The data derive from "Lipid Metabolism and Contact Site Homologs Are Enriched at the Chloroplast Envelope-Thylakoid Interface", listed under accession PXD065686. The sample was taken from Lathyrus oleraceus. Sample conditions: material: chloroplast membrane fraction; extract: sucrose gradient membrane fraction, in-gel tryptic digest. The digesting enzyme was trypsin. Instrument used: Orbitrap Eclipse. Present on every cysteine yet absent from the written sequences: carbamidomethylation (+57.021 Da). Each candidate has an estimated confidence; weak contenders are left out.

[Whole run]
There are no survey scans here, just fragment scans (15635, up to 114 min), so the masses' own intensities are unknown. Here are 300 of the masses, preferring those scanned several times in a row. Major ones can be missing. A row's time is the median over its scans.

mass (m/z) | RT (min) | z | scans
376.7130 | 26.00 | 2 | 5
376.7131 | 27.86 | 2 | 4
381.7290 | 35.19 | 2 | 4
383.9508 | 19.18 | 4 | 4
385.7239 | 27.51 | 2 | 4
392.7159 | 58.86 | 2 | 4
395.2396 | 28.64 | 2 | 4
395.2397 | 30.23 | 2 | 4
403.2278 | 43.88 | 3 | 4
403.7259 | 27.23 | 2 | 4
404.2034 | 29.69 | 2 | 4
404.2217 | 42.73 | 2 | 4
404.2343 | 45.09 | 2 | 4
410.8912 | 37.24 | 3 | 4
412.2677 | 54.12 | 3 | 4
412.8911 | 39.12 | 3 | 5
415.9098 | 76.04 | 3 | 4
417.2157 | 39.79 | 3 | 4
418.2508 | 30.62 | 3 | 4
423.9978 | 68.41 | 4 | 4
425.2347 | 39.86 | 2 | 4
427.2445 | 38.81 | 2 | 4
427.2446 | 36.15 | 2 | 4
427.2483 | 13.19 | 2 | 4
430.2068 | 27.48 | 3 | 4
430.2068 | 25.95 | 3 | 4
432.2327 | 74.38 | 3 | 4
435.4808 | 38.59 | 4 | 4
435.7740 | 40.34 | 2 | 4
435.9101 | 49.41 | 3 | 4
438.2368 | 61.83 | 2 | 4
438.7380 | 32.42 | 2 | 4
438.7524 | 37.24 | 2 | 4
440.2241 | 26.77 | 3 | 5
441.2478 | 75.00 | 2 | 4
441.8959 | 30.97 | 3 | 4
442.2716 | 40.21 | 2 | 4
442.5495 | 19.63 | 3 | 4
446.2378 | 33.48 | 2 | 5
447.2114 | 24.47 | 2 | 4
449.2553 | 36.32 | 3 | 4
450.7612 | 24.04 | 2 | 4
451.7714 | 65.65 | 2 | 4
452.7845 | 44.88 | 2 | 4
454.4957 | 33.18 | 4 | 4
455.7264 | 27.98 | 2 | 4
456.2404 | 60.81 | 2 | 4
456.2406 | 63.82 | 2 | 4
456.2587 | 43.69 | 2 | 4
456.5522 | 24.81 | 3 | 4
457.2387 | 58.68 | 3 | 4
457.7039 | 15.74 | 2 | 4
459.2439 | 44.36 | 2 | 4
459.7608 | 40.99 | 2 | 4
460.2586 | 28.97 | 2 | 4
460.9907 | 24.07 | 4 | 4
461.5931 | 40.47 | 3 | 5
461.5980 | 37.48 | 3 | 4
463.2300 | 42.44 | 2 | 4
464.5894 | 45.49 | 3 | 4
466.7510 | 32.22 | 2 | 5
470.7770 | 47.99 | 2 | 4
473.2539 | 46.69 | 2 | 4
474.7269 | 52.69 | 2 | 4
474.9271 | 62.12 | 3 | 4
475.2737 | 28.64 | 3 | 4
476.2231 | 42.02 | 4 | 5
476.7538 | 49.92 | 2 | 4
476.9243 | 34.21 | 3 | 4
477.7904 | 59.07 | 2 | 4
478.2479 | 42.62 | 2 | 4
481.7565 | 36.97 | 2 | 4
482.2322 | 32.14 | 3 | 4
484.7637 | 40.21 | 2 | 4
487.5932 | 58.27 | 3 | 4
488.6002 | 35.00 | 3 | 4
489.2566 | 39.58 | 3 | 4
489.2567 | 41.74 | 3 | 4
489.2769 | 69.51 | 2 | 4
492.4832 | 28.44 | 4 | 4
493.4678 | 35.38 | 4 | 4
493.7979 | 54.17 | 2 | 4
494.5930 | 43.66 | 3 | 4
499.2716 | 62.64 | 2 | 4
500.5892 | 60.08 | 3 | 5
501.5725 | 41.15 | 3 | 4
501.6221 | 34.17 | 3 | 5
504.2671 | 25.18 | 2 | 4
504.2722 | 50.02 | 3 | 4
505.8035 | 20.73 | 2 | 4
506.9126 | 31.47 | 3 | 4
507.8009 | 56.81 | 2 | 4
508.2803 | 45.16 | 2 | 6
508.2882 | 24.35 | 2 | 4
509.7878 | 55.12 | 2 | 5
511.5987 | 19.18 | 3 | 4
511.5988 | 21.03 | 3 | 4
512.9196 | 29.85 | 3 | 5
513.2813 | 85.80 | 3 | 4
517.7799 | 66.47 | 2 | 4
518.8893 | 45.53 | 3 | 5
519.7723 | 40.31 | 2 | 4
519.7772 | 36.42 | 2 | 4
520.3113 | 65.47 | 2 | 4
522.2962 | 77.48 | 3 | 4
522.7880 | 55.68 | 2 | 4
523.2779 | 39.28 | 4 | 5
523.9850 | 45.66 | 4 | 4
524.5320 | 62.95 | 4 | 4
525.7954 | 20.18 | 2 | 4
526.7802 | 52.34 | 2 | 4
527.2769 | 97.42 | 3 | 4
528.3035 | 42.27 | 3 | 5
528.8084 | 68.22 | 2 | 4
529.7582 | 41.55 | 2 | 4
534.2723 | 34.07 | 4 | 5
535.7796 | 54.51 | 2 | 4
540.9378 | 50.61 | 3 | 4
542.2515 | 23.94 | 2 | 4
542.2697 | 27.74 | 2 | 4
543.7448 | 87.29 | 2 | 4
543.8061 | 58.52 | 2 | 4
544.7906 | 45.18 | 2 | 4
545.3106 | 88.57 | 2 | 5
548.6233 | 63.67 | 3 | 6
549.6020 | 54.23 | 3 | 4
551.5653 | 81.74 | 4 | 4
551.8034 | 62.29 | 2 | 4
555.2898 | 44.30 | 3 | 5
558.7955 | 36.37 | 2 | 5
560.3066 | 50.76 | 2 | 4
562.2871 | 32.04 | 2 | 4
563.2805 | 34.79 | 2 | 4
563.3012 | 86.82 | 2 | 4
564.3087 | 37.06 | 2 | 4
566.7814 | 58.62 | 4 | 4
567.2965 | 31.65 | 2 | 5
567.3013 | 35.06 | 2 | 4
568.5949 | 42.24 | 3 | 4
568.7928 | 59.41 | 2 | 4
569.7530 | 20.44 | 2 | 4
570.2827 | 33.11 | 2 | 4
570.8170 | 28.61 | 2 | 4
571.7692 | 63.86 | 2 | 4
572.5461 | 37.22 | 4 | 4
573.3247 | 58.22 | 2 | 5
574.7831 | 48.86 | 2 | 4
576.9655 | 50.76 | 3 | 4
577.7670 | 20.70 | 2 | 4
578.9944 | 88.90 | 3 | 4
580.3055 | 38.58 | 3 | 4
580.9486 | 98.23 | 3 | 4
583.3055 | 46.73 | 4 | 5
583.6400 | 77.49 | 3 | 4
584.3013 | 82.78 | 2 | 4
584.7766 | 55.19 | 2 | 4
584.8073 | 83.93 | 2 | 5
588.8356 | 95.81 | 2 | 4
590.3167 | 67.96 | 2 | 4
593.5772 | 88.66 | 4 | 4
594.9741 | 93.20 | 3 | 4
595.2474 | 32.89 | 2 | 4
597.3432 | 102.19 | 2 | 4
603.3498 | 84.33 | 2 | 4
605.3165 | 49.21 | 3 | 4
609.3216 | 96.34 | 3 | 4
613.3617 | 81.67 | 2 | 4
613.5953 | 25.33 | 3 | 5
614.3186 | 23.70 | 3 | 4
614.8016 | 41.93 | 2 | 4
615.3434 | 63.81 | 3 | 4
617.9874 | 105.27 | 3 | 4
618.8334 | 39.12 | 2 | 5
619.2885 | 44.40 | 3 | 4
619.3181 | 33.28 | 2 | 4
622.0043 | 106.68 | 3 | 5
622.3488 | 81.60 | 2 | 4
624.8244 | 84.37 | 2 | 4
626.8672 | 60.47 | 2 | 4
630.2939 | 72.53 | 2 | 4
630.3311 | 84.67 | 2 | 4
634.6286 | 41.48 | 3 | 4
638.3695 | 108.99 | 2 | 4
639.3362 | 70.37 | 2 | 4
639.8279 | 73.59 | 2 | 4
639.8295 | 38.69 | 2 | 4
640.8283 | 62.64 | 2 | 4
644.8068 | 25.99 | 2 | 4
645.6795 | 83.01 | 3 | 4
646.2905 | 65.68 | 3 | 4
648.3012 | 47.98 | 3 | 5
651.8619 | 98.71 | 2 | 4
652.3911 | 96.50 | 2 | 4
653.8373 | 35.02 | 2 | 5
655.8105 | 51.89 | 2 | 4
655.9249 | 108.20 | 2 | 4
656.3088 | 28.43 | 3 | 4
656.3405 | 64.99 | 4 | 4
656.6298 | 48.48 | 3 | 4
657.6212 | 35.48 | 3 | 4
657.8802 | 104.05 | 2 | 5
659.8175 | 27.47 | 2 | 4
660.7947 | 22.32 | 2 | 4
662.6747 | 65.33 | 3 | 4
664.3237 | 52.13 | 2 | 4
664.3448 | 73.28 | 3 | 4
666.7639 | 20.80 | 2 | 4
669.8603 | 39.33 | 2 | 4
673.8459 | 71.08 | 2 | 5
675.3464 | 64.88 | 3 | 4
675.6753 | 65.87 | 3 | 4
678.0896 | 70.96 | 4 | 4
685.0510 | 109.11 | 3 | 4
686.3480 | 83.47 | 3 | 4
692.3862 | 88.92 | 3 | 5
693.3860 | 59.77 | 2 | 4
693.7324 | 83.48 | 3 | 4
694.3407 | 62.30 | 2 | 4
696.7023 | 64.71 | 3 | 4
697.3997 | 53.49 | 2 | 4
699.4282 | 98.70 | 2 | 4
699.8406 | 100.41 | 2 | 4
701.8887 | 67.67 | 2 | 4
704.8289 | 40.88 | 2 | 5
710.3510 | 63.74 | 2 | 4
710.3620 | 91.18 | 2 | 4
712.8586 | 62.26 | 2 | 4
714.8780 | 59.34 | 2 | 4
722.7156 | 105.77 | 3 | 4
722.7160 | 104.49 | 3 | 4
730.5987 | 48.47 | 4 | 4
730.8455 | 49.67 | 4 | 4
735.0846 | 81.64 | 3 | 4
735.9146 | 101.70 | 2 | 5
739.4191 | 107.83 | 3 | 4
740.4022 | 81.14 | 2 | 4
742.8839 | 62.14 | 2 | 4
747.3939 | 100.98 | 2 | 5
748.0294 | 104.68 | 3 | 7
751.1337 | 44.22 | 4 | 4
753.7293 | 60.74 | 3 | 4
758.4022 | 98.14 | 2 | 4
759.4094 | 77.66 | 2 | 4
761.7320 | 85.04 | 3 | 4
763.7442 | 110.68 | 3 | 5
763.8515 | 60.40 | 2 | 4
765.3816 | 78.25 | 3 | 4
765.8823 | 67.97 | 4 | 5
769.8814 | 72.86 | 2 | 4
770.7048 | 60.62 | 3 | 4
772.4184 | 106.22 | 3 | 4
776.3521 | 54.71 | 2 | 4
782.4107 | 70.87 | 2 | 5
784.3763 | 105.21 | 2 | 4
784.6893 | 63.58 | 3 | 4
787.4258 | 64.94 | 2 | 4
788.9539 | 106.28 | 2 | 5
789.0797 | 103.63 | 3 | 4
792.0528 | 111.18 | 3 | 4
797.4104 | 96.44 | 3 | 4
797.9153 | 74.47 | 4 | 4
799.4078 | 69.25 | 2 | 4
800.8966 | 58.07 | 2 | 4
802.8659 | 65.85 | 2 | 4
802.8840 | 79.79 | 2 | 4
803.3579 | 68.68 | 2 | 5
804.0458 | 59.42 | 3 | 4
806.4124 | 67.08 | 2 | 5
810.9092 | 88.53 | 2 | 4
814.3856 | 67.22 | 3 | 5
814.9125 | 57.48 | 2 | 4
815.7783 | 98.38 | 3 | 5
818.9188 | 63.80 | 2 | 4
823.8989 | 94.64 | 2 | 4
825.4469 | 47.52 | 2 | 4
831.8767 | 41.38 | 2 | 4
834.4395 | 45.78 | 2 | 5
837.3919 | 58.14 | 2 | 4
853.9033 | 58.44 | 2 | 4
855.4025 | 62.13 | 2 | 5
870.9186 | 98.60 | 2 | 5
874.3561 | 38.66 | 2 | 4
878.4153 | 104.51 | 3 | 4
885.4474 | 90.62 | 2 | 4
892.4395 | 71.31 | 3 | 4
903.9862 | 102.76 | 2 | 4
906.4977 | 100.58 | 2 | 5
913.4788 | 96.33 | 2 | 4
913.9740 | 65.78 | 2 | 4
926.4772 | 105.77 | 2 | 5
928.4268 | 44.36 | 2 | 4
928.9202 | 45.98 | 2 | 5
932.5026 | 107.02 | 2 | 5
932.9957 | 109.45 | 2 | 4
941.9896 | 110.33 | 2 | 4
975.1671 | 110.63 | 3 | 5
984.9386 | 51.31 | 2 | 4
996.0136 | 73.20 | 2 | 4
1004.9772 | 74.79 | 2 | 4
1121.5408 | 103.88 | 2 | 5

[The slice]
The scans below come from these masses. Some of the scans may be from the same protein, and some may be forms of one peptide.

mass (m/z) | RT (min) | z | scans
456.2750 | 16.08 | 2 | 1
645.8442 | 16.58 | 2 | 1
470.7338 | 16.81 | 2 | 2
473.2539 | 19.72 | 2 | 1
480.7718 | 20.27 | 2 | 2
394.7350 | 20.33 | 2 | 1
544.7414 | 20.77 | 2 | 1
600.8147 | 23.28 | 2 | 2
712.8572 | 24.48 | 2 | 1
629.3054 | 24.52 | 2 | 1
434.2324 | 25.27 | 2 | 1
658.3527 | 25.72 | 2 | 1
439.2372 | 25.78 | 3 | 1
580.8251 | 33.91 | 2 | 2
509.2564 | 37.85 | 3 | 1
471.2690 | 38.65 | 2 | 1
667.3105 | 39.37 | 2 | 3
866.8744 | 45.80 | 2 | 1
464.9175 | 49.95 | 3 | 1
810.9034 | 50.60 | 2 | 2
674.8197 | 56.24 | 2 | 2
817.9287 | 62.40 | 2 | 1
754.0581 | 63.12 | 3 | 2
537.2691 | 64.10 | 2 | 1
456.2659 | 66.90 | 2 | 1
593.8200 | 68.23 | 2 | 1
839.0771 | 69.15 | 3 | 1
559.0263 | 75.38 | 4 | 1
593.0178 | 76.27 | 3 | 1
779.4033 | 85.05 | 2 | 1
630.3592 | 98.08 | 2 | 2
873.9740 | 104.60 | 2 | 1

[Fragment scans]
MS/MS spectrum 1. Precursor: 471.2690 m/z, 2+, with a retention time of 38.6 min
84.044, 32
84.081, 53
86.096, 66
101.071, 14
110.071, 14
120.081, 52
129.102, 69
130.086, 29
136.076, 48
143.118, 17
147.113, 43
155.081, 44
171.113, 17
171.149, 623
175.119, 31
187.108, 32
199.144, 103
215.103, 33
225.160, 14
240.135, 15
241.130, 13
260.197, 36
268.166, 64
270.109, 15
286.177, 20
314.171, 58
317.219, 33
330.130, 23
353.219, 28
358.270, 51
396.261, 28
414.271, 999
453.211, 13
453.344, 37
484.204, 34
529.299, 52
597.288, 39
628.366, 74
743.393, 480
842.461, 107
Annotated peaks:
84.081  imm. K-NH3
86.096  imm. L/I
129.102  y1-H2O
130.086  y1-NH3
143.118  internal GL-CO
147.113  y1
155.081  internal PG
171.113  internal GL
171.149  a2
187.108  internal VD-CO
199.144  b2
215.103  internal VD
260.197  y2
268.166  internal PGL
270.109  internal DPG
286.177  a3
314.171  b3
317.219  y3
330.130  internal DVD
396.261  y4-H2O
414.271  y4
529.299  y5
628.366  y6
743.393  y7
842.461  y8
Likeliest peptide: VVDVDPGLK [99%]
Protein: Translation elongation factor P/YeiP central domain-containing protein (KIW84_033927, A0A9D4Y1D4)

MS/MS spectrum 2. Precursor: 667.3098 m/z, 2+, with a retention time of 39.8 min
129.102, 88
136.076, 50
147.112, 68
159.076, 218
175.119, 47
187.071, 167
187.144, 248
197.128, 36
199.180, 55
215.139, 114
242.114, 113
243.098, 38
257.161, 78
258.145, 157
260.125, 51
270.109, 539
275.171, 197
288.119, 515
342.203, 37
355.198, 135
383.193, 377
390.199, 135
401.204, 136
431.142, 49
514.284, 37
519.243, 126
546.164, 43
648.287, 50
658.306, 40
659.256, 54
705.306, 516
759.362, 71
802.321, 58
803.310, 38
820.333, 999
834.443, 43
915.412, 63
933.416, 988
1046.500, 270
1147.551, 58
Annotated peaks:
129.102  y1-H2O
147.112  y1
159.076  a2
187.071  b2
187.144  internal TL-CO
197.128  internal TL-H2O
215.139  internal TL
257.161  y2-H2O
258.145  y2-NH3
260.125  a3
270.109  b3-H2O
275.171  y2
288.119  b3
342.203  internal LLD
383.193  b4-H2O
390.199  y3
401.204  b4
431.142  internal DGEE
514.284  b5
519.243  y4
648.287  y5
658.306  precursor-H2O^2
705.306  y6
802.321  y7-H2O
803.310  y7-NH3
820.333  y7
915.412  y8-H2O
933.416  y8
1046.500  y9
1147.551  y10
Likeliest peptide: DATLLDGEEDQK [99%]
Protein: Protein TIC 55, chloroplastic (TIC55, O49931)

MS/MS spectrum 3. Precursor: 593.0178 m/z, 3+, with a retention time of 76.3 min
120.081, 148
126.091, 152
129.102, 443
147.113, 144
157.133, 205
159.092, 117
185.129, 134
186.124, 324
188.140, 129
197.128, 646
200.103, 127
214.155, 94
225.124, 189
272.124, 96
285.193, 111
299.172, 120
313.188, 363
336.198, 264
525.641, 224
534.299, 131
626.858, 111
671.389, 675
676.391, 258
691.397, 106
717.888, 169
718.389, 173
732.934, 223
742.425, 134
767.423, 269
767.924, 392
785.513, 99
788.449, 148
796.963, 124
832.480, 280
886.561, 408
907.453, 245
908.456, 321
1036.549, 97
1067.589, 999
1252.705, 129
Annotated peaks:
129.102  y1-H2O
147.113  y1
157.133  a2
159.092  imm. W
185.129  b2
186.124  internal GK
200.103  internal AQ
285.193  a3
313.188  b3
336.198  y6^2
534.299  y10^2
626.858  y12^2
671.389  y6
676.391  y13^2
732.934  y14^2
742.425  y7
788.449  y15-NH3^2
796.963  y15^2
832.480  y16^2
1067.589  y10
1252.705  y12
Likeliest peptide: IAQIVGKPDLAPAAWVK [99%]
Protein: Protein kinase domain-containing protein (KIW84_041996, A0A9D4XA35)

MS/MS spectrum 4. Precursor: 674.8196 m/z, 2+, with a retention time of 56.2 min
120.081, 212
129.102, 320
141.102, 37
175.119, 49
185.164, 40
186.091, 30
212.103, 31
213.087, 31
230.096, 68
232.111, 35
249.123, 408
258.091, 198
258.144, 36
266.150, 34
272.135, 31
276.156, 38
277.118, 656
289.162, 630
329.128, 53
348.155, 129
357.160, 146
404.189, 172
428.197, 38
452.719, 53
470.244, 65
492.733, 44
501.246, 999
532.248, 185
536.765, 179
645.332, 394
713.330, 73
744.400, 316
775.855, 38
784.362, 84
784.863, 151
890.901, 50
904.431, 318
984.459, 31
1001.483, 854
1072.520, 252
Annotated peaks:
120.081  imm. F
175.119  y1
230.096  internal PC-CO
249.123  a2
258.091  internal PC
272.135  y2-NH3
277.118  b2
289.162  y2
329.128  internal APC
348.155  b3
357.160  internal PCV
404.189  y3
428.197  internal APCV
452.719  y7^2
470.244  internal PCVL
492.733  y8-NH3^2
501.246  y8^2
532.248  y4
536.765  y9^2
645.332  y5
713.330  internal PCVLQN[Deamidated]
744.400  y6
904.431  y7
984.459  y8-NH3
1001.483  y8
1072.520  y9
Likeliest peptide: FEAPCVLQN[Deamidated]NR [99%]
Protein: Protein TIC 55, chloroplastic (TIC55, O49931)

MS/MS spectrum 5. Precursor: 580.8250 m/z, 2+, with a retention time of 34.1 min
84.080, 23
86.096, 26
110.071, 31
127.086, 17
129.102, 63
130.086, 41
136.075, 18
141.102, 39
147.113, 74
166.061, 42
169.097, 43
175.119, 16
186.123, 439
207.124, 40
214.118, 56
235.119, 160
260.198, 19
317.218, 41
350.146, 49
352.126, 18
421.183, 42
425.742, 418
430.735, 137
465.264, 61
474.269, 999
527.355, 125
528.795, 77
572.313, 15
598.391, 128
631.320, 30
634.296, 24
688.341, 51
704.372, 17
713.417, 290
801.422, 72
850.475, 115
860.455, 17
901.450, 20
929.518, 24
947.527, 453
Annotated peaks:
84.080  imm. K-NH3
86.096  imm. L/I
110.071  imm. H
129.102  y1-H2O
130.086  y1-NH3
141.102  internal AP-CO
147.113  y1
169.097  internal AP
186.123  a2
207.124  internal PH-CO
214.118  b2
235.119  internal PH
260.198  y2
317.218  y3
350.146  internal PHD
421.183  internal PHDA
425.742  y8^2
465.264  y9-H2O^2
474.269  y9^2
527.355  y5
572.313  precursor-NH3^2
598.391  y6
631.320  internal PHDAPL
634.296  b6
713.417  y7
850.475  y8
901.450  b9
929.518  y9-H2O
947.527  y9
Likeliest peptide: NVPHDAPLGLK [99%]
Protein: Protein TIC 55, chloroplastic (TIC55, O49931)

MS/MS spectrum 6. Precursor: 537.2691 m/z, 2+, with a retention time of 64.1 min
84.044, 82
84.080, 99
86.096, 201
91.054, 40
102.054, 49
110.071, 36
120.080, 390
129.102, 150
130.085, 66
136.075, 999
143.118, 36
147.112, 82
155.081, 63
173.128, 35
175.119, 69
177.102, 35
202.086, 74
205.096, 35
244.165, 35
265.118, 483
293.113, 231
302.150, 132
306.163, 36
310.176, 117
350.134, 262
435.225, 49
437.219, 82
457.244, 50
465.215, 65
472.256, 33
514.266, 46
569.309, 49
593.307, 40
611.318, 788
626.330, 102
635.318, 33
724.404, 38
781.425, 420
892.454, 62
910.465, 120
Annotated peaks:
84.044  imm. E-H2O
84.080  imm. K-NH3
86.096  imm. L/I
102.054  imm. E
120.080  imm. F
129.102  y1-H2O
130.085  y1-NH3
136.075  imm. Y
147.112  y1
155.081  internal PG
177.102  internal GF-CO
205.096  internal GF
265.118  a2
293.113  b2
302.150  internal PGF
306.163  y5^2
310.176  y2
350.134  b3
457.244  y3
465.215  internal PGFY
514.266  y4
611.318  y5
724.404  y6
781.425  y7
892.454  y8-H2O
910.465  y8
Likeliest peptide: YEGLPGFYK [99%]
Protein: Peroxisomal nicotinamide adenine dinucleotide carrier (KIW84_063108, A0A9D4W6T9)

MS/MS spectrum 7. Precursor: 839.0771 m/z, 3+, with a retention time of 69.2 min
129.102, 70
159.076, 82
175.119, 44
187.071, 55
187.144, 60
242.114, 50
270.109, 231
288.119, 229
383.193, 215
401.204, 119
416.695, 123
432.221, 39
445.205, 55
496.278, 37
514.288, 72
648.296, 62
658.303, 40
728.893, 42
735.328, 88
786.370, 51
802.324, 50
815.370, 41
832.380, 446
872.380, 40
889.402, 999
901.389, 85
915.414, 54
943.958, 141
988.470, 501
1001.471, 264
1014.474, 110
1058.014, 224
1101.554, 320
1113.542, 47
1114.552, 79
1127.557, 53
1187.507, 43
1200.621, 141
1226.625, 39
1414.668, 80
Compared with scan 2, this peptide measures about 1181.60 Da heavier. Recurring here: that scan's b2, b3, b4 and b5.
Annotated peaks:
159.076  a2
175.119  y1
187.071  b2
242.114  internal GPS
270.109  b3-H2O
288.119  b3
383.193  b4-H2O
401.204  b4
416.695  y7^2
432.221  y3
445.205  y8^2
496.278  b5-H2O
514.288  b5
648.296  y5
658.303  b12^2
728.893  y13^2
735.328  y6
832.380  y7
872.380  y8-NH3
889.402  y8
943.958  y17^2
988.470  y9
1001.471  y18^2
1058.014  y19^2
1101.554  y10
1114.552  y20^2
1187.507  b11
1200.621  y11
1414.668  b13
Likeliest peptide: DATLLDGEEDQKVLVGPSSEQER [99%]
Protein: Protein TIC 55, chloroplastic (TIC55, O49931)

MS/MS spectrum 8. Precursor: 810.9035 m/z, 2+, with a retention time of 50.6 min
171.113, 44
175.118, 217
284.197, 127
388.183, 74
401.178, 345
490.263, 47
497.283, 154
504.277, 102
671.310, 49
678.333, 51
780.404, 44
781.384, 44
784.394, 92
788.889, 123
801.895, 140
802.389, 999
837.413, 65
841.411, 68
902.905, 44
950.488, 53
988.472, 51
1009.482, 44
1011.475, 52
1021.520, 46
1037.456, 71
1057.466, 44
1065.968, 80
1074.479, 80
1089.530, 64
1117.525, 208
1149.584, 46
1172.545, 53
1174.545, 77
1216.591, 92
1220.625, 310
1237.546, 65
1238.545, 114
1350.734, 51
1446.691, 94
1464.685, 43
Annotated peaks:
171.113  internal LG
175.118  y1
388.183  y3-NH3
401.178  b3
504.277  y4
671.310  b6
784.394  b7
801.895  precursor-H2O^2
802.389  precursor-NH3^2
837.413  y7
841.411  b8
950.488  y8
988.472  b9
1021.520  y9
1089.530  a10
1117.525  b10
1149.584  y10
1216.591  b11
1220.625  y11
1446.691  b13
1464.685  y13
Likeliest peptide: REDAQALGFEVTER [99%]
Protein: Protein TIC 55, chloroplastic (TIC55, O49931)

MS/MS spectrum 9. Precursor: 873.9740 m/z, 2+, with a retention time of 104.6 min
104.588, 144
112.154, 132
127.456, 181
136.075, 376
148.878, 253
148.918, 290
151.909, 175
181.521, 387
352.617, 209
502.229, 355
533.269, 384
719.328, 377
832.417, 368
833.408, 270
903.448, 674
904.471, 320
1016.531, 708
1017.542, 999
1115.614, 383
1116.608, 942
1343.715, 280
Annotated peaks:
136.075  imm. Y
502.229  b5-NH3
533.269  y5
719.328  y7
832.417  y8
903.448  y9
1016.531  y10
1115.614  y11
Likeliest peptide: LGYANLVLAIADGDSVR [90%]
Protein: Protein kinase domain-containing protein (KIW84_041996, A0A9D4XA35)

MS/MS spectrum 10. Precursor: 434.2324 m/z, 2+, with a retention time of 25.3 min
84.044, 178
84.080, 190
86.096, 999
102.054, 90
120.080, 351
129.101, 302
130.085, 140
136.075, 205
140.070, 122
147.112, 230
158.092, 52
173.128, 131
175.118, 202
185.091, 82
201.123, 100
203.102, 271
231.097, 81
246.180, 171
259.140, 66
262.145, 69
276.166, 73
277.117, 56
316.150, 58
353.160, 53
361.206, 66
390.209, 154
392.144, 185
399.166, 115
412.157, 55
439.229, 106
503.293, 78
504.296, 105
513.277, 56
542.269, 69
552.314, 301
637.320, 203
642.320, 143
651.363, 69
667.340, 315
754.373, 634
Annotated peaks:
86.096  imm. L/I
136.075  imm. Y
158.092  y1-NH3
173.128  a2
175.118  y1
201.123  b2
259.140  y2-NH3
276.166  y2
316.150  b3
439.229  y3
552.314  y4
667.340  y5
754.373  y6
Likeliest peptide: ISDLYTR [99%]
Protein: Neuronal calcium sensor 1 (KIW84_062087, A0A9D4W5Z4)

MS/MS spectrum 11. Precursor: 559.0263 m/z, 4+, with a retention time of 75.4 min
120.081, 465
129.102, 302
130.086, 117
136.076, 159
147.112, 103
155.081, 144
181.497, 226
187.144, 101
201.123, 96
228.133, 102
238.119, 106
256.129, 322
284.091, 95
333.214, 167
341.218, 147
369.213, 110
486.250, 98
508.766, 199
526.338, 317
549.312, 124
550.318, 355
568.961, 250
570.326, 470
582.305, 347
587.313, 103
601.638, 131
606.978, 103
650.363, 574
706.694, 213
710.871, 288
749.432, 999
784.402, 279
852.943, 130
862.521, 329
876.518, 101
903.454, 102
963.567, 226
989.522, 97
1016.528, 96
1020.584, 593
Annotated peaks:
120.081  imm. F
129.102  y1-H2O
130.086  y1-NH3
147.112  y1
238.119  internal PTG-H2O
256.129  internal PTG
284.091  b3-H2O
508.766  y9^2
568.961  y15^3
582.305  y10^2
587.313  y6
606.978  y16^3
706.694  y19^3
710.871  y13^2
784.402  y14^2
852.943  y15^2
903.454  y8
1016.528  y9
Likeliest peptide: N[Deamidated]GEINHFSGLFLCRPTGQGK [80%]; NGEIN[Deamidated]HFSGLFLCRPTGQGK [10%]
Protein: Protein TIC 55, chloroplastic (TIC55, O49931)

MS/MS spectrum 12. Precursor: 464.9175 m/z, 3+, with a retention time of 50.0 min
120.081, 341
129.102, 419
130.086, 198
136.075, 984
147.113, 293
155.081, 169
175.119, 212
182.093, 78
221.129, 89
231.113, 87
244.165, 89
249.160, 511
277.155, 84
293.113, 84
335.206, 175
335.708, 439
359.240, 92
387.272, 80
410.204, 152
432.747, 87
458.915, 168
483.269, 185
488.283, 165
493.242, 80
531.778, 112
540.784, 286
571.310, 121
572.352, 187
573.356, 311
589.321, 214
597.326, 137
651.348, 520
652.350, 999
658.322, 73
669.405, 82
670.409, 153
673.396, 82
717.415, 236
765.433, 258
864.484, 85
Annotated peaks: no ion series assigned
Likeliest peptide: unknown

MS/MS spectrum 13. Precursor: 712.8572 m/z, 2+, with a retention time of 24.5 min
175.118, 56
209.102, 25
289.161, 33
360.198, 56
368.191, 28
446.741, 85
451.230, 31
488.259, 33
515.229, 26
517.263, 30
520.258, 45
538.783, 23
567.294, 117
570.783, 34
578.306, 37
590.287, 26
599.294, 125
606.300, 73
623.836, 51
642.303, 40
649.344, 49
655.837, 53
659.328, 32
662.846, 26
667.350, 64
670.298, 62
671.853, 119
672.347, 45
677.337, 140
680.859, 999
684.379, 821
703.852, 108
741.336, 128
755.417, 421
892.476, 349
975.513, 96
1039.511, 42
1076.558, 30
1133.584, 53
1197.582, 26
Annotated peaks:
175.118  y1
209.102  internal HA
289.161  y2
360.198  y3
368.191  b5-H2O
446.741  y8^2
488.259  y9-CH4SO^2
515.229  b6-H2O
520.258  y9^2
538.783  y10-CH4SO^2
567.294  y11-CH4SO^2
570.783  y10^2
590.287  y11-H2O^2
599.294  y11^2
606.300  b7-CH4SO
623.836  y12-CH4SO^2
642.303  a7
655.837  y12^2
667.350  y6-NH3
670.298  b7
677.337  b8-CH4SO
680.859  precursor-CH4SO^2
684.379  y6
703.852  precursor-H2O^2
741.336  b8
755.417  y7
892.476  y8
975.513  y9-CH4SO
1039.511  y9
1076.558  y10-CH4SO
1133.584  y11-CH4SO
1197.582  y11
Likeliest peptide: GGIGTM[Oxidation]HAPNLANR [99%]
Protein: Protein TIC 55, chloroplastic (TIC55, O49931)

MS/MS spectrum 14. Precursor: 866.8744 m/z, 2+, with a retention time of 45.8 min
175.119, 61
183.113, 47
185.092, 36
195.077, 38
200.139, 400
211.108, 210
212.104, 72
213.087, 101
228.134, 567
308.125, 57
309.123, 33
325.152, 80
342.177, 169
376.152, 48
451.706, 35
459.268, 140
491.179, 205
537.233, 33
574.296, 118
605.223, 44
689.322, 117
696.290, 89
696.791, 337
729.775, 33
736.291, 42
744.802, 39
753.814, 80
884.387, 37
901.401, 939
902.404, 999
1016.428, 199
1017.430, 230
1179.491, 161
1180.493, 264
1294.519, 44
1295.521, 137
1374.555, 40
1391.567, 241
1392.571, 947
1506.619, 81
Annotated peaks:
175.119  y1
185.092  internal PD-CO
200.139  a2
211.108  b2-NH3
212.104  internal NP
213.087  internal PD
228.134  b2
325.152  b3-NH3
342.177  b3
376.152  internal PDY
459.268  y4
491.179  internal PDYD
537.233  b5-NH3
574.296  y5
689.322  y6
696.290  y12^2
744.802  y13-NH3^2
901.401  y8
902.404  y8 isotope
1016.428  y9
1017.430  y9 isotope
1179.491  y10
1294.519  y11
1374.555  y12-NH3
1391.567  y12
Likeliest peptide: NLNPDYDPDDDNAVR [99%]
Protein: Uncharacterized protein (KIW84_015098, A0A9D5H0A1)

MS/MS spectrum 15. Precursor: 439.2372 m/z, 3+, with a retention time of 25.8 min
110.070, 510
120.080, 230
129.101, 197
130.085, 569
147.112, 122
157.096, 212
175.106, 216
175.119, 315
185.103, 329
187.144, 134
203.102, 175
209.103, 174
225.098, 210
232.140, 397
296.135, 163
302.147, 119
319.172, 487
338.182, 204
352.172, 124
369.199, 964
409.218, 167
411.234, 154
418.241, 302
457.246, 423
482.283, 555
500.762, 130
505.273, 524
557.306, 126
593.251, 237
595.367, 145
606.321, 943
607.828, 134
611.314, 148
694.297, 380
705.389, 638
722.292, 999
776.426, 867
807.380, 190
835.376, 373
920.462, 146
Annotated peaks:
110.070  imm. H
175.106  a2
175.119  y1
203.102  b2
209.103  internal HA
225.098  internal SH
232.140  y2
296.135  internal SHA
302.147  y3-NH3
319.172  y3
338.182  internal LSH
409.218  internal LSHA
418.241  y4
457.246  y9^2
500.762  y10^2
505.273  y5
557.306  y11^2
606.321  y6
607.828  y12^2
611.314  b6
705.389  y7
776.426  y8
Likeliest peptide: TTLSHAVTSVSGR [99%]
Protein: peptidylprolyl isomerase (KIW84_020261, A0A9D5B8B1)
Probable second peptide in the scan: FRECELIHGR/3 at m/z 439.56, with y3 369.199, y4 482.283, b4 593.251, y5 595.367, b5 722.292, b6 835.376

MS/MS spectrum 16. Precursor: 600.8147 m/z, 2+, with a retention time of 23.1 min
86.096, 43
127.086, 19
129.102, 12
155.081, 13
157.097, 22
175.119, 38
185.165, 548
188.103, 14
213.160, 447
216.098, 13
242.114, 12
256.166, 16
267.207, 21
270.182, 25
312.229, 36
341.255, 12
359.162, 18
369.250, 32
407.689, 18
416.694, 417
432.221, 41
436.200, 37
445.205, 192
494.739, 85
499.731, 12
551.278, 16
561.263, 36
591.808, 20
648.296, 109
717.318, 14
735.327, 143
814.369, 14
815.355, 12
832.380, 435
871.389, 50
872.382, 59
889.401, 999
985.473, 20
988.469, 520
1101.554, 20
Compared with scan 7, this peptide measures about 1314.59 Da lighter. Recurring here: scan 7's y5, y6, y7, y7^2, y8, y8^2, y9 and y10.
Annotated peaks:
86.096  imm. L/I
127.086  internal GP-CO
129.102  internal VG-CO
155.081  internal GP
157.097  internal VG
175.119  y1
185.165  a2
213.160  b2
242.114  internal GPS
270.182  internal LVG
312.229  b3
341.255  a4
359.162  y6-H2O^2
369.250  b4
407.689  y7-H2O^2
416.694  y7^2
432.221  y3
436.200  y8-H2O^2
445.205  y8^2
494.739  y9^2
551.278  y10^2
561.263  y4
591.808  precursor-H2O^2
648.296  y5
717.318  y6-H2O
735.327  y6
814.369  y7-H2O
815.355  y7-NH3
832.380  y7
871.389  y8-H2O
872.382  y8-NH3
889.401  y8
988.469  y9
1101.554  y10
Likeliest peptide: VLVGPSSEQER [99%]
Protein: Protein TIC 55, chloroplastic (TIC55, O49931)

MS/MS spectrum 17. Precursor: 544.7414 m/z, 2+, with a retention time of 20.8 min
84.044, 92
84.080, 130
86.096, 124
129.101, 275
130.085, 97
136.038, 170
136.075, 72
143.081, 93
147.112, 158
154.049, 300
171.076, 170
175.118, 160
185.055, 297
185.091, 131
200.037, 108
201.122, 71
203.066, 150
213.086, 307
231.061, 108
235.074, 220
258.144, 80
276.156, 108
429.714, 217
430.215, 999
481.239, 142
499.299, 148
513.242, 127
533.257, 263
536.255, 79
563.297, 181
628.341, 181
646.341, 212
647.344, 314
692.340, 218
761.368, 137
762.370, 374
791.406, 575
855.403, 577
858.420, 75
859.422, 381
Annotated peaks:
84.044  imm. E-H2O
84.080  imm. K-NH3
86.096  imm. L/I
129.101  y1-H2O
130.085  y1-NH3
147.112  y1
203.066  a2
231.061  b2
258.144  y2-H2O
276.156  y2
429.714  y8^2
533.257  y5
646.341  y6
761.368  y7
858.420  y8
Likeliest peptide: DDPDLGAEEK [99%]
Protein: Ascorbate transporter (KIW84_033599, A0A9D4XX09)

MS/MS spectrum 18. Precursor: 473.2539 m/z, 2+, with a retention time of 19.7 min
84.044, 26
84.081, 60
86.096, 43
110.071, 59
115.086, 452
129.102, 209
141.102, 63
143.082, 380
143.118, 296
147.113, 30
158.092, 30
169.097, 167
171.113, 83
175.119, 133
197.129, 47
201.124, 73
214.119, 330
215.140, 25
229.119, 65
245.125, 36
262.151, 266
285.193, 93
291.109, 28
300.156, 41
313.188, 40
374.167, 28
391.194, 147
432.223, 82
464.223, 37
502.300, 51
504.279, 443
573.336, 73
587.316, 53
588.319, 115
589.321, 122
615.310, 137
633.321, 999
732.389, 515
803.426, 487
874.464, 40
Annotated peaks:
84.044  imm. E-H2O
86.096  imm. L/I
115.086  a2
143.082  b2
143.118  internal AV-CO
158.092  y1-NH3
171.113  internal AV
175.119  y1
201.124  internal VE-CO
214.119  b3
229.119  internal VE
245.125  y2-NH3
262.151  y2
285.193  a4
300.156  internal AVE
313.188  b4
374.167  y3-NH3
391.194  y3
504.279  y4
615.310  y5-H2O
633.321  y5
732.389  y6
803.426  y7
874.464  y8
Likeliest peptide: AAAVEIESR [99%]
Protein: Protein root UVB sensitive 1 (KIW84_024254, A0A9D5B7H6)

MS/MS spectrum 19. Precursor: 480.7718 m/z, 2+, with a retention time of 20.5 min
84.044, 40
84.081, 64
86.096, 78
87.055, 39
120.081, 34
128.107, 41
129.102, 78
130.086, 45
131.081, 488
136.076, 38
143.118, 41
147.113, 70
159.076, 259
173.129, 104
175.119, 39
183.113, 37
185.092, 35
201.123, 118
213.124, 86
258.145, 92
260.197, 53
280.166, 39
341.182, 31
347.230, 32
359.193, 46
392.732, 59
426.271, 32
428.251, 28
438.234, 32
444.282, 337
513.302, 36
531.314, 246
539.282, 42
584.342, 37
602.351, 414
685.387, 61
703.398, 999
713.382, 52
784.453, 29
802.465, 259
Annotated peaks:
84.081  imm. K-NH3
86.096  imm. L/I
129.102  y1-H2O
130.086  y1-NH3
131.081  a2
147.113  y1
159.076  b2
173.129  internal VT-CO
183.113  internal VT-H2O
185.092  internal SP
201.123  internal VT
258.145  b3
260.197  y2
341.182  b4-H2O
347.230  y3
359.193  b4
392.732  y8-H2O^2
426.271  y4-H2O
428.251  y9-H2O^2
444.282  y4
513.302  y5-H2O
531.314  y5
584.342  y6-H2O
602.351  y6
685.387  y7-H2O
703.398  y7
784.453  y8-H2O
802.465  y8
Likeliest peptide: SAVTASPSIK [99%]
Protein: Uncharacterized protein (KIW84_055685, A0A9D4WZ95)

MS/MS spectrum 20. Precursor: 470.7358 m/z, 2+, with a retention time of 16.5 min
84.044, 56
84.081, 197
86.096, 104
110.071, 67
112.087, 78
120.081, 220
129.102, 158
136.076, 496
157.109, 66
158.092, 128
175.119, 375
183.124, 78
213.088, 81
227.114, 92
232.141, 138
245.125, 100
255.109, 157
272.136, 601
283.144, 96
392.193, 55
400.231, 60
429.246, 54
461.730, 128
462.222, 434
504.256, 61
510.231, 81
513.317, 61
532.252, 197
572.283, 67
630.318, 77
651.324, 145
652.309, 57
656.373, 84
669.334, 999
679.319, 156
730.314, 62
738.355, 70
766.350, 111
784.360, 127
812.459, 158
Annotated peaks:
112.087  imm. R-NH3
120.081  imm. F
136.076  imm. Y
157.109  y1-H2O
158.092  y1-NH3
175.119  y1
213.088  internal DP
245.125  y2-NH3
255.109  b2-NH3
272.136  b2
392.193  y3-NH3
461.730  precursor-H2O^2
462.222  precursor-NH3^2
504.256  a4
532.252  b4
572.283  y4
651.324  y5-H2O
652.309  y5-NH3
669.334  y5
679.319  b5
738.355  a6
766.350  b6
784.360  y6
Likeliest peptide: RDPYFSR [99%]
Protein: Rho termination factor-like N-terminal domain-containing protein (KIW84_061499, A0A9D5A4I8)

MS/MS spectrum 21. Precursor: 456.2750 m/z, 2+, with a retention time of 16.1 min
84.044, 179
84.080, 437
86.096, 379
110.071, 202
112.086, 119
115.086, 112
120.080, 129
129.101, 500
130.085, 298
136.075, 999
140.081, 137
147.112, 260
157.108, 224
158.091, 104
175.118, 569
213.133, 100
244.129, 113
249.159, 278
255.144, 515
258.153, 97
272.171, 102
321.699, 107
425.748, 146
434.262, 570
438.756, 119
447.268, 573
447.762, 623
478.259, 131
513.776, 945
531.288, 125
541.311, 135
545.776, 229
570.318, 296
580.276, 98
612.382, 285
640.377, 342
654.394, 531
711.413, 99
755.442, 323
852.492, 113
Annotated peaks:
112.086  imm. R-NH3
157.108  y1-H2O
158.091  y1-NH3
175.118  y1
255.144  y2-NH3
258.153  b2
272.171  y2
447.268  precursor-H2O^2
447.762  precursor-NH3^2
541.311  b5
612.382  a6
640.377  b6
654.394  y6
755.442  y7
Likeliest peptide: RTPVSVPR [99%]
Protein: Protein kinase domain-containing protein (KIW84_041996, A0A9D4XA35)

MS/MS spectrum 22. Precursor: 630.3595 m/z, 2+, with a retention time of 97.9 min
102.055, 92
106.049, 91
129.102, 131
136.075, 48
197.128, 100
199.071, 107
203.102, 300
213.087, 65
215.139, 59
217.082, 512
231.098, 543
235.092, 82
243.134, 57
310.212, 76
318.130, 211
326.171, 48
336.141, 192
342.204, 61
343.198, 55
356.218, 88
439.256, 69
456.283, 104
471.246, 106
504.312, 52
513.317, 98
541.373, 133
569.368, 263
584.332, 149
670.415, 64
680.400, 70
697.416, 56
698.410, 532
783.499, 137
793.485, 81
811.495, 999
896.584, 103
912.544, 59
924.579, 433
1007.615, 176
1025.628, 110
Annotated peaks:
102.055  imm. E
106.049  y1
197.128  internal IT-H2O
203.102  internal TE-CO
213.087  internal TE-H2O
215.139  internal IT
217.082  y2-H2O
231.098  internal TE
235.092  y2
243.134  internal IE
318.130  y3-H2O
326.171  b3-NH3
336.141  y3
342.204  internal DLI
343.198  b3
356.218  internal LIE
439.256  b4-NH3
456.283  b4
471.246  internal DLIE
504.312  b9-H2O^2
513.317  b9^2
541.373  a5
569.368  b5
670.415  a6
680.400  b6-H2O
698.410  b6
783.499  a7
793.485  b7-H2O
811.495  b7
896.584  a8
924.579  b8
1007.615  b9-H2O
1025.628  b9
Likeliest peptide: KVDLIELITES [99%]
Protein: Rho termination factor-like N-terminal domain-containing protein (KIW84_061499, A0A9D5A4I8)

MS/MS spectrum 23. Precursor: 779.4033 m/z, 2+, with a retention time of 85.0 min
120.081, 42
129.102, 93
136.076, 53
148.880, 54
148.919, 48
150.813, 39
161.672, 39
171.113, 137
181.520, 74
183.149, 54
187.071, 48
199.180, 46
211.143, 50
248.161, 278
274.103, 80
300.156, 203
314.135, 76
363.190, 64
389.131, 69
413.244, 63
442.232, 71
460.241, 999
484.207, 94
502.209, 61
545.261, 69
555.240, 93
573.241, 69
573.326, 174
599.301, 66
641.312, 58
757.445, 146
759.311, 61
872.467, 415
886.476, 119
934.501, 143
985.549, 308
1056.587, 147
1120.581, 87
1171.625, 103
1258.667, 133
Annotated peaks:
129.102  y1-H2O
171.113  b2
183.149  internal LP-CO
187.071  internal GE
211.143  internal LP
248.161  y2
274.103  internal GES
300.156  b3
314.135  internal PDT
363.190  y3
389.131  internal GESD
442.232  y4-H2O
460.241  y4
484.207  b5-H2O
502.209  b5
545.261  a6
555.240  b6-H2O
573.241  b6
573.326  y5
757.445  y7
872.467  y8
985.549  y9
1056.587  y10
1171.625  y11
1258.667  y12
Likeliest peptide: LGESDAIDALLPDTK [99%]
Protein: Neuronal calcium sensor 1 (KIW84_062087, A0A9D4W5Z4)

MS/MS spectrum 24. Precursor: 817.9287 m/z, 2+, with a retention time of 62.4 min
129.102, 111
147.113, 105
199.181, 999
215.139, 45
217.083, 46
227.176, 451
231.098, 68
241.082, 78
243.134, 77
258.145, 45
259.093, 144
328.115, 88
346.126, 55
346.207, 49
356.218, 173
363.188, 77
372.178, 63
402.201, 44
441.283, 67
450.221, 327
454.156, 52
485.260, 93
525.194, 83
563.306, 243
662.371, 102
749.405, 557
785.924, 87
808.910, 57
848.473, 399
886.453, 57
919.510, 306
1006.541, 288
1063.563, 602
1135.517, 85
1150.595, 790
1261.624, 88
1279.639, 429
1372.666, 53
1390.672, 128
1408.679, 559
Annotated peaks:
129.102  y1-H2O
147.113  y1
199.181  a2
215.139  internal IE-CO
217.083  internal ES
227.176  b2
231.098  internal EE-CO
241.082  internal EE-H2O
243.134  internal IE
258.145  y2-H2O
259.093  internal EE
328.115  internal EES-H2O
346.126  internal EES
356.218  b3
363.188  y3
372.178  internal IEE
450.221  y4
485.260  b4
563.306  y5
662.371  y6
749.405  y7
848.473  y8
886.453  b9
919.510  y9
1006.541  y10
1063.563  y11
1150.595  y12
1261.624  y13-H2O
1279.639  y13
1390.672  y14-H2O
1408.679  y14
Likeliest peptide: LIEESGSAVSVLSSEK [99%]
Protein: Pentatricopeptide repeat-containing protein (KIW84_066295, A0A9D5A8F1)

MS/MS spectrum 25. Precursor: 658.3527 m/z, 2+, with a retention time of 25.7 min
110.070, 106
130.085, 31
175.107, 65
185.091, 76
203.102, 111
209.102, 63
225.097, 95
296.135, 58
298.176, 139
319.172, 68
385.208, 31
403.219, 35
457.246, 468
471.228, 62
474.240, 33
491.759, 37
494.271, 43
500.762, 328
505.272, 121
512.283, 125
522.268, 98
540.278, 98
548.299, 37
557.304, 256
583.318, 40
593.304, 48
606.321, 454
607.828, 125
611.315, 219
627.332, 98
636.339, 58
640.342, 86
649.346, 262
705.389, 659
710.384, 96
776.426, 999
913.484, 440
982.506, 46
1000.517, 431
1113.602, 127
Same neutral mass as scan 15, at another charge and at about the same time. The peaks in common include that scan's y5, y6, y7, y8, y9^2, y10^2, y11^2 and y12^2.
Annotated peaks:
110.070  imm. H
175.107  a2
185.091  b2-H2O
203.102  b2
209.102  internal HA
225.097  internal SH
296.135  internal SHA
298.176  b3-H2O
319.172  y3
385.208  b4-H2O
403.219  b4
457.246  y9^2
491.759  y10-H2O^2
500.762  y10^2
505.272  y5
512.283  a5
522.268  b5-H2O
540.278  b5
548.299  y11-H2O^2
557.304  y11^2
583.318  a6
593.304  b6-H2O
606.321  y6
607.828  y12^2
611.315  b6
649.346  precursor-H2O^2
705.389  y7
710.384  b7
776.426  y8
913.484  y9
982.506  y10-H2O
1000.517  y10
1113.602  y11
Likeliest peptide: TTLSHAVTSVSGR [99%]
Protein: peptidylprolyl isomerase (KIW84_020261, A0A9D5B8B1)

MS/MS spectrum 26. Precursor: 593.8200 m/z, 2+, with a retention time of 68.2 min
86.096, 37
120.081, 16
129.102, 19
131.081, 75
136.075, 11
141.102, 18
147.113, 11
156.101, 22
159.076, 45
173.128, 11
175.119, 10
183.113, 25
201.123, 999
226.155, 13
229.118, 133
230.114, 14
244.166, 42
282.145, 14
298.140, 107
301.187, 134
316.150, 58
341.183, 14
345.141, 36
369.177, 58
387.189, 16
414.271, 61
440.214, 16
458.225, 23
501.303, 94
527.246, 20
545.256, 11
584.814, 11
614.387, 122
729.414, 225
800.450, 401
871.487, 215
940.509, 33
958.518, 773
Annotated peaks:
86.096  imm. L/I
129.102  y1-H2O
131.081  internal SA-CO
147.113  y1
159.076  internal SA
201.123  a2
226.155  y2-H2O
229.118  b2
230.114  internal SAA
244.166  y2
298.140  b3-H2O
301.187  y3
316.150  b3
345.141  internal SAAD
369.177  b4-H2O
387.189  b4
414.271  y4
440.214  b5-H2O
458.225  b5
501.303  y5
584.814  precursor-H2O^2
614.387  y6
729.414  y7
800.450  y8
871.487  y9
940.509  y10-H2O
958.518  y10
Likeliest peptide: DISAADLSLGPK [99%]
Protein: Glutathione S-transferase dhar3 (KIW84_053562, A0A9D4WTA4)

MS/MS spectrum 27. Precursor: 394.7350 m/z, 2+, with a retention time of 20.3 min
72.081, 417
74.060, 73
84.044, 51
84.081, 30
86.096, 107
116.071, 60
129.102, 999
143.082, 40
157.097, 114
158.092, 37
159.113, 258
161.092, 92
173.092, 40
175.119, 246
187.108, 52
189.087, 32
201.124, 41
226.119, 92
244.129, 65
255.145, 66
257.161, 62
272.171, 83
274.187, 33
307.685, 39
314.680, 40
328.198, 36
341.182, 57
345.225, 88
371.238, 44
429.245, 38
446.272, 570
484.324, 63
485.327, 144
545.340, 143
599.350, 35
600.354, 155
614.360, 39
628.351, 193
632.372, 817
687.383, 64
Annotated peaks:
72.081  imm. V
74.060  imm. T
129.102  a2
157.097  b2
158.092  y1-NH3
159.113  internal VS-CO
173.092  internal TA
175.119  y1
187.108  internal VS
201.124  internal VT
226.119  b3-H2O
244.129  b3
257.161  y2-NH3
274.187  y2
307.685  y6-H2O^2
328.198  y3-NH3
345.225  y3
429.245  y4-NH3
446.272  y4
545.340  y5
632.372  y6
Likeliest peptide: GVSVTAVR [99%]
Protein: Ascorbate transporter (KIW84_033599, A0A9D4XX09)

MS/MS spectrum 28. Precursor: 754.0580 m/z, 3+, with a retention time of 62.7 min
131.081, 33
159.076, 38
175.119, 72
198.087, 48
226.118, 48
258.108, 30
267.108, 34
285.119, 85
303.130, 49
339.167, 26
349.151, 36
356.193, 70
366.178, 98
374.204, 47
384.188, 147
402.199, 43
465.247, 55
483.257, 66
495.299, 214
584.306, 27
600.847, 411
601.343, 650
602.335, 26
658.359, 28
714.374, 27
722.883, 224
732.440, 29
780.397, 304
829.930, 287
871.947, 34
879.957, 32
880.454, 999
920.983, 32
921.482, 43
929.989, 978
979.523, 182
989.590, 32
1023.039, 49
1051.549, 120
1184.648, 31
Annotated peaks: no ion series assigned
Likeliest peptide: none found

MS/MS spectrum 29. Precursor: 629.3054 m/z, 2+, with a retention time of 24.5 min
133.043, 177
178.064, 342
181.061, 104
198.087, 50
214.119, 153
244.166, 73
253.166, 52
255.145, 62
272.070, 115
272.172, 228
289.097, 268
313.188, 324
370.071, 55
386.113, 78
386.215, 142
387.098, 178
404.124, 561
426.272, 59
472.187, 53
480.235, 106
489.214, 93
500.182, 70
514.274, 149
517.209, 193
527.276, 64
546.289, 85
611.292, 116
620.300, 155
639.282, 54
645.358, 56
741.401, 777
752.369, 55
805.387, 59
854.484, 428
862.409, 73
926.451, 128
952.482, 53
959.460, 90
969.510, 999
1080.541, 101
Annotated peaks:
133.043  a1
255.145  y2-NH3
272.070  b2-NH3
272.172  y2
289.097  b2
386.113  b3-H2O
386.215  y3
387.098  b3-NH3
404.124  b3
489.214  a4
500.182  b4-NH3
514.274  y4
517.209  b4
611.292  y5-NH3
620.300  precursor-H2O^2
741.401  y6
854.484  y7
952.482  y8-NH3
969.510  y8
1080.541  y9-NH3
Likeliest peptide: CQDLINQNPR [99%]
Protein: Chloroplast lumen common family protein (KIW84_052083, A0A9D4WP59)

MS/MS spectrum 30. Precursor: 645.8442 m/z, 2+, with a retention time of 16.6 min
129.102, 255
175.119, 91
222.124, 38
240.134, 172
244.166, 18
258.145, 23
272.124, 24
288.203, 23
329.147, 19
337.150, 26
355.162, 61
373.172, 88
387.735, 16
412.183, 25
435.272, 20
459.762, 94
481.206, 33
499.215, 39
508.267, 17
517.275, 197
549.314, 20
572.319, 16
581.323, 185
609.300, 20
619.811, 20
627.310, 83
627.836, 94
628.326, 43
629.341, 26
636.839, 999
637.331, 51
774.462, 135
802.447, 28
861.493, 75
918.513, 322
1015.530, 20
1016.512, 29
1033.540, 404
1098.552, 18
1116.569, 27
Annotated peaks:
175.119  y1
240.134  b2-H2O
258.145  b2
288.203  y2
355.162  b3-H2O
373.172  b3
387.735  y6^2
412.183  b4-H2O
435.272  y3
459.762  y8^2
499.215  b5-H2O
508.267  y9-H2O^2
517.275  y9^2
549.314  y4
572.319  y10-H2O^2
581.323  y10^2
627.310  b6-H2O
629.341  y5-NH3
636.839  precursor-H2O^2
637.331  precursor-NH3^2
774.462  y6
861.493  y7
918.513  y8
1015.530  y9-H2O
1016.512  y9-NH3
1033.540  y9
1098.552  b10-H2O
1116.569  b10
Likeliest peptide: EKDGSKPNFLR [99%]
Protein: Protein TIC 55, chloroplastic (TIC55, O49931)

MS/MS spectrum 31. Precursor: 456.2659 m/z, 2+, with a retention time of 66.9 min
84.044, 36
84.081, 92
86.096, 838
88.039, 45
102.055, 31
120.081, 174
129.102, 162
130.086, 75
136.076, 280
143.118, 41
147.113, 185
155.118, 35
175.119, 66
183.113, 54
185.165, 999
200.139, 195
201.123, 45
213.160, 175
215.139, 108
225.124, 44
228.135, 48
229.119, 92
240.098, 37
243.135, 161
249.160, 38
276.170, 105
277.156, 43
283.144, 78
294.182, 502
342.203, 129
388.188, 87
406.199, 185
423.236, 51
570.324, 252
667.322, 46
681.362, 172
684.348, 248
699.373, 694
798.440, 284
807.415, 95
Annotated peaks:
84.044  imm. E-H2O
84.081  imm. K-NH3
86.096  imm. L/I
102.055  imm. E
120.081  imm. F
129.102  y1-H2O
130.086  y1-NH3
136.076  imm. Y
147.113  y1
185.165  a2
201.123  internal VE-CO
213.160  b2
215.139  internal EL-CO
225.124  internal EL-H2O
229.119  internal VE
243.135  internal EL
276.170  y2-H2O
277.156  y2-NH3
294.182  y2
342.203  b3
388.188  internal ELY-H2O
406.199  internal ELY
570.324  y4
681.362  y5-H2O
699.373  y5
798.440  y6
Likeliest peptide: LVELYFK [99%]
Protein: Lipocalin/cytosolic fatty-acid binding domain-containing protein (KIW84_020379, A0A9D4YAG4)

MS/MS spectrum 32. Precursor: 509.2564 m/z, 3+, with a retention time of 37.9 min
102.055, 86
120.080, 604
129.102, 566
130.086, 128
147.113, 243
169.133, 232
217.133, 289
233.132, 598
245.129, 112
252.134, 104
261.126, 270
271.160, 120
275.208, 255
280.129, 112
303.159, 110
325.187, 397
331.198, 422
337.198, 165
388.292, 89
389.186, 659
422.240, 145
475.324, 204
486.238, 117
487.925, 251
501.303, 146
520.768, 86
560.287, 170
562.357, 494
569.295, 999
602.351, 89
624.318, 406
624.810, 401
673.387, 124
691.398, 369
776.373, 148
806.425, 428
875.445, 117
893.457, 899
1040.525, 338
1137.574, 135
Annotated peaks:
102.055  imm. E
120.080  imm. F
129.102  y1-H2O
130.086  y1-NH3
147.113  y1
217.133  internal PF-CO
233.132  a2
245.129  internal PF
261.126  b2
275.208  y2
325.187  b3-CH4SO
337.198  y6-H2O^2
388.292  y3
389.186  b3
422.240  b4-CH4SO
475.324  y4
486.238  b4
487.925  precursor-CH4SO^3
520.768  y9^2
560.287  y10-H2O^2
562.357  y5
569.295  y10^2
624.318  y11-H2O^2
624.810  y11-NH3^2
673.387  y6-H2O
691.398  y6
806.425  y7
875.445  y8-H2O
893.457  y8
1040.525  y9
1137.574  y10
Likeliest peptide: M[Oxidation]LQPFSDESSIKK [99%]
Protein: Protein kinase domain-containing protein (KIW84_041996, A0A9D4XA35)

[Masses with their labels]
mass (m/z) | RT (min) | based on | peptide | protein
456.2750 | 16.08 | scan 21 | RTPVSVPR | Protein kinase domain-containing protein (A0A9D4XA35)
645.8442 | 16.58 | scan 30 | EKDGSKPNFLR | TIC55
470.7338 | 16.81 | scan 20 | RDPYFSR | Rho termination factor-like N-terminal domain-containing protein (A0A9D5A4I8)
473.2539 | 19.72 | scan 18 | AAAVEIESR | Protein root UVB sensitive 1 (A0A9D5B7H6)
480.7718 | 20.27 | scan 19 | SAVTASPSIK | Uncharacterized protein (A0A9D4WZ95)
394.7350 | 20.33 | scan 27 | GVSVTAVR | Ascorbate transporter (A0A9D4XX09)
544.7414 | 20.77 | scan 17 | DDPDLGAEEK | Ascorbate transporter (A0A9D4XX09)
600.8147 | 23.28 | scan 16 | VLVGPSSEQER | TIC55
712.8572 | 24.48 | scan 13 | GGIGTM[Oxidation]HAPNLANR | TIC55
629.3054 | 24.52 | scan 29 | CQDLINQNPR | Chloroplast lumen common family protein (A0A9D4WP59)
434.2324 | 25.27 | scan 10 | ISDLYTR | Neuronal calcium sensor 1 (A0A9D4W5Z4)
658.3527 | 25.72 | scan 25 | TTLSHAVTSVSGR | peptidylprolyl isomerase (A0A9D5B8B1)
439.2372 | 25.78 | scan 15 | TTLSHAVTSVSGR | peptidylprolyl isomerase (A0A9D5B8B1)
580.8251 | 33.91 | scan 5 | NVPHDAPLGLK | TIC55
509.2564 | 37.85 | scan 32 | M[Oxidation]LQPFSDESSIKK | Protein kinase domain-containing protein (A0A9D4XA35)
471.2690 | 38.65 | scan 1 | VVDVDPGLK | Translation elongation factor P/YeiP central domain-containing protein (A0A9D4Y1D4)
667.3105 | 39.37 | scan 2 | DATLLDGEEDQK | TIC55
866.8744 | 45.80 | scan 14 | NLNPDYDPDDDNAVR | Uncharacterized protein (A0A9D5H0A1)
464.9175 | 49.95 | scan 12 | unknown | -
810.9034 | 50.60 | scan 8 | REDAQALGFEVTER | TIC55
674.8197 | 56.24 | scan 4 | FEAPCVLQN[Deamidated]NR | TIC55
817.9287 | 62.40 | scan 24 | LIEESGSAVSVLSSEK | Pentatricopeptide repeat-containing protein (A0A9D5A8F1)
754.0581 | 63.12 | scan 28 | unknown | -
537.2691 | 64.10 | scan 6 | YEGLPGFYK | Peroxisomal nicotinamide adenine dinucleotide carrier (A0A9D4W6T9)
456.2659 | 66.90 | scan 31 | LVELYFK | Lipocalin/cytosolic fatty-acid binding domain-containing protein (A0A9D4YAG4)
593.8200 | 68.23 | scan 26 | DISAADLSLGPK | Glutathione S-transferase dhar3 (A0A9D4WTA4)
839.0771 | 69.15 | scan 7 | DATLLDGEEDQKVLVGPSSEQER | TIC55
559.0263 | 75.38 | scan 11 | N[Deamidated]GEINHFSGLFLCRPTGQGK (uncertain) | TIC55
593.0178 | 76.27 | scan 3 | IAQIVGKPDLAPAAWVK | Protein kinase domain-containing protein (A0A9D4XA35)
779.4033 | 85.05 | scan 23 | LGESDAIDALLPDTK | Neuronal calcium sensor 1 (A0A9D4W5Z4)
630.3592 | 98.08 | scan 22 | KVDLIELITES | Rho termination factor-like N-terminal domain-containing protein (A0A9D5A4I8)
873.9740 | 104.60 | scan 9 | LGYANLVLAIADGDSVR | Protein kinase domain-containing protein (A0A9D4XA35)

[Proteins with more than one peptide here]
- Scans 2, 4, 5, 7, 8, 11, 13, 16 and 30: 9 peptides of Protein TIC 55, chloroplastic (TIC55, O49931). These scans cover residues 66-88, 111-121, 271-284, 296-317, 323-342 and 460-473 of its 553 residues.
- Scans 3, 9, 21 and 32: 4 peptides of Protein kinase domain-containing protein (KIW84_041996, A0A9D4XA35). These scans cover residues 86-102, 236-243, 342-358 and 399-411 of its 484 residues.
- Scans 10 and 23: 2 peptides of Neuronal calcium sensor 1 (KIW84_062087, A0A9D4W5Z4). These scans cover residues 485-491 and 565-579 of its 579 residues.
- Scans 17 and 27: 2 peptides of Ascorbate transporter (KIW84_033599, A0A9D4XX09). These scans cover residues 325-334 and 433-440 of its 557 residues.
- Scans 20 and 22: 2 peptides of Rho termination factor-like N-terminal domain-containing protein (KIW84_061499, A0A9D5A4I8). These scans cover residues 70-76 and 364-374 of its 374 residues.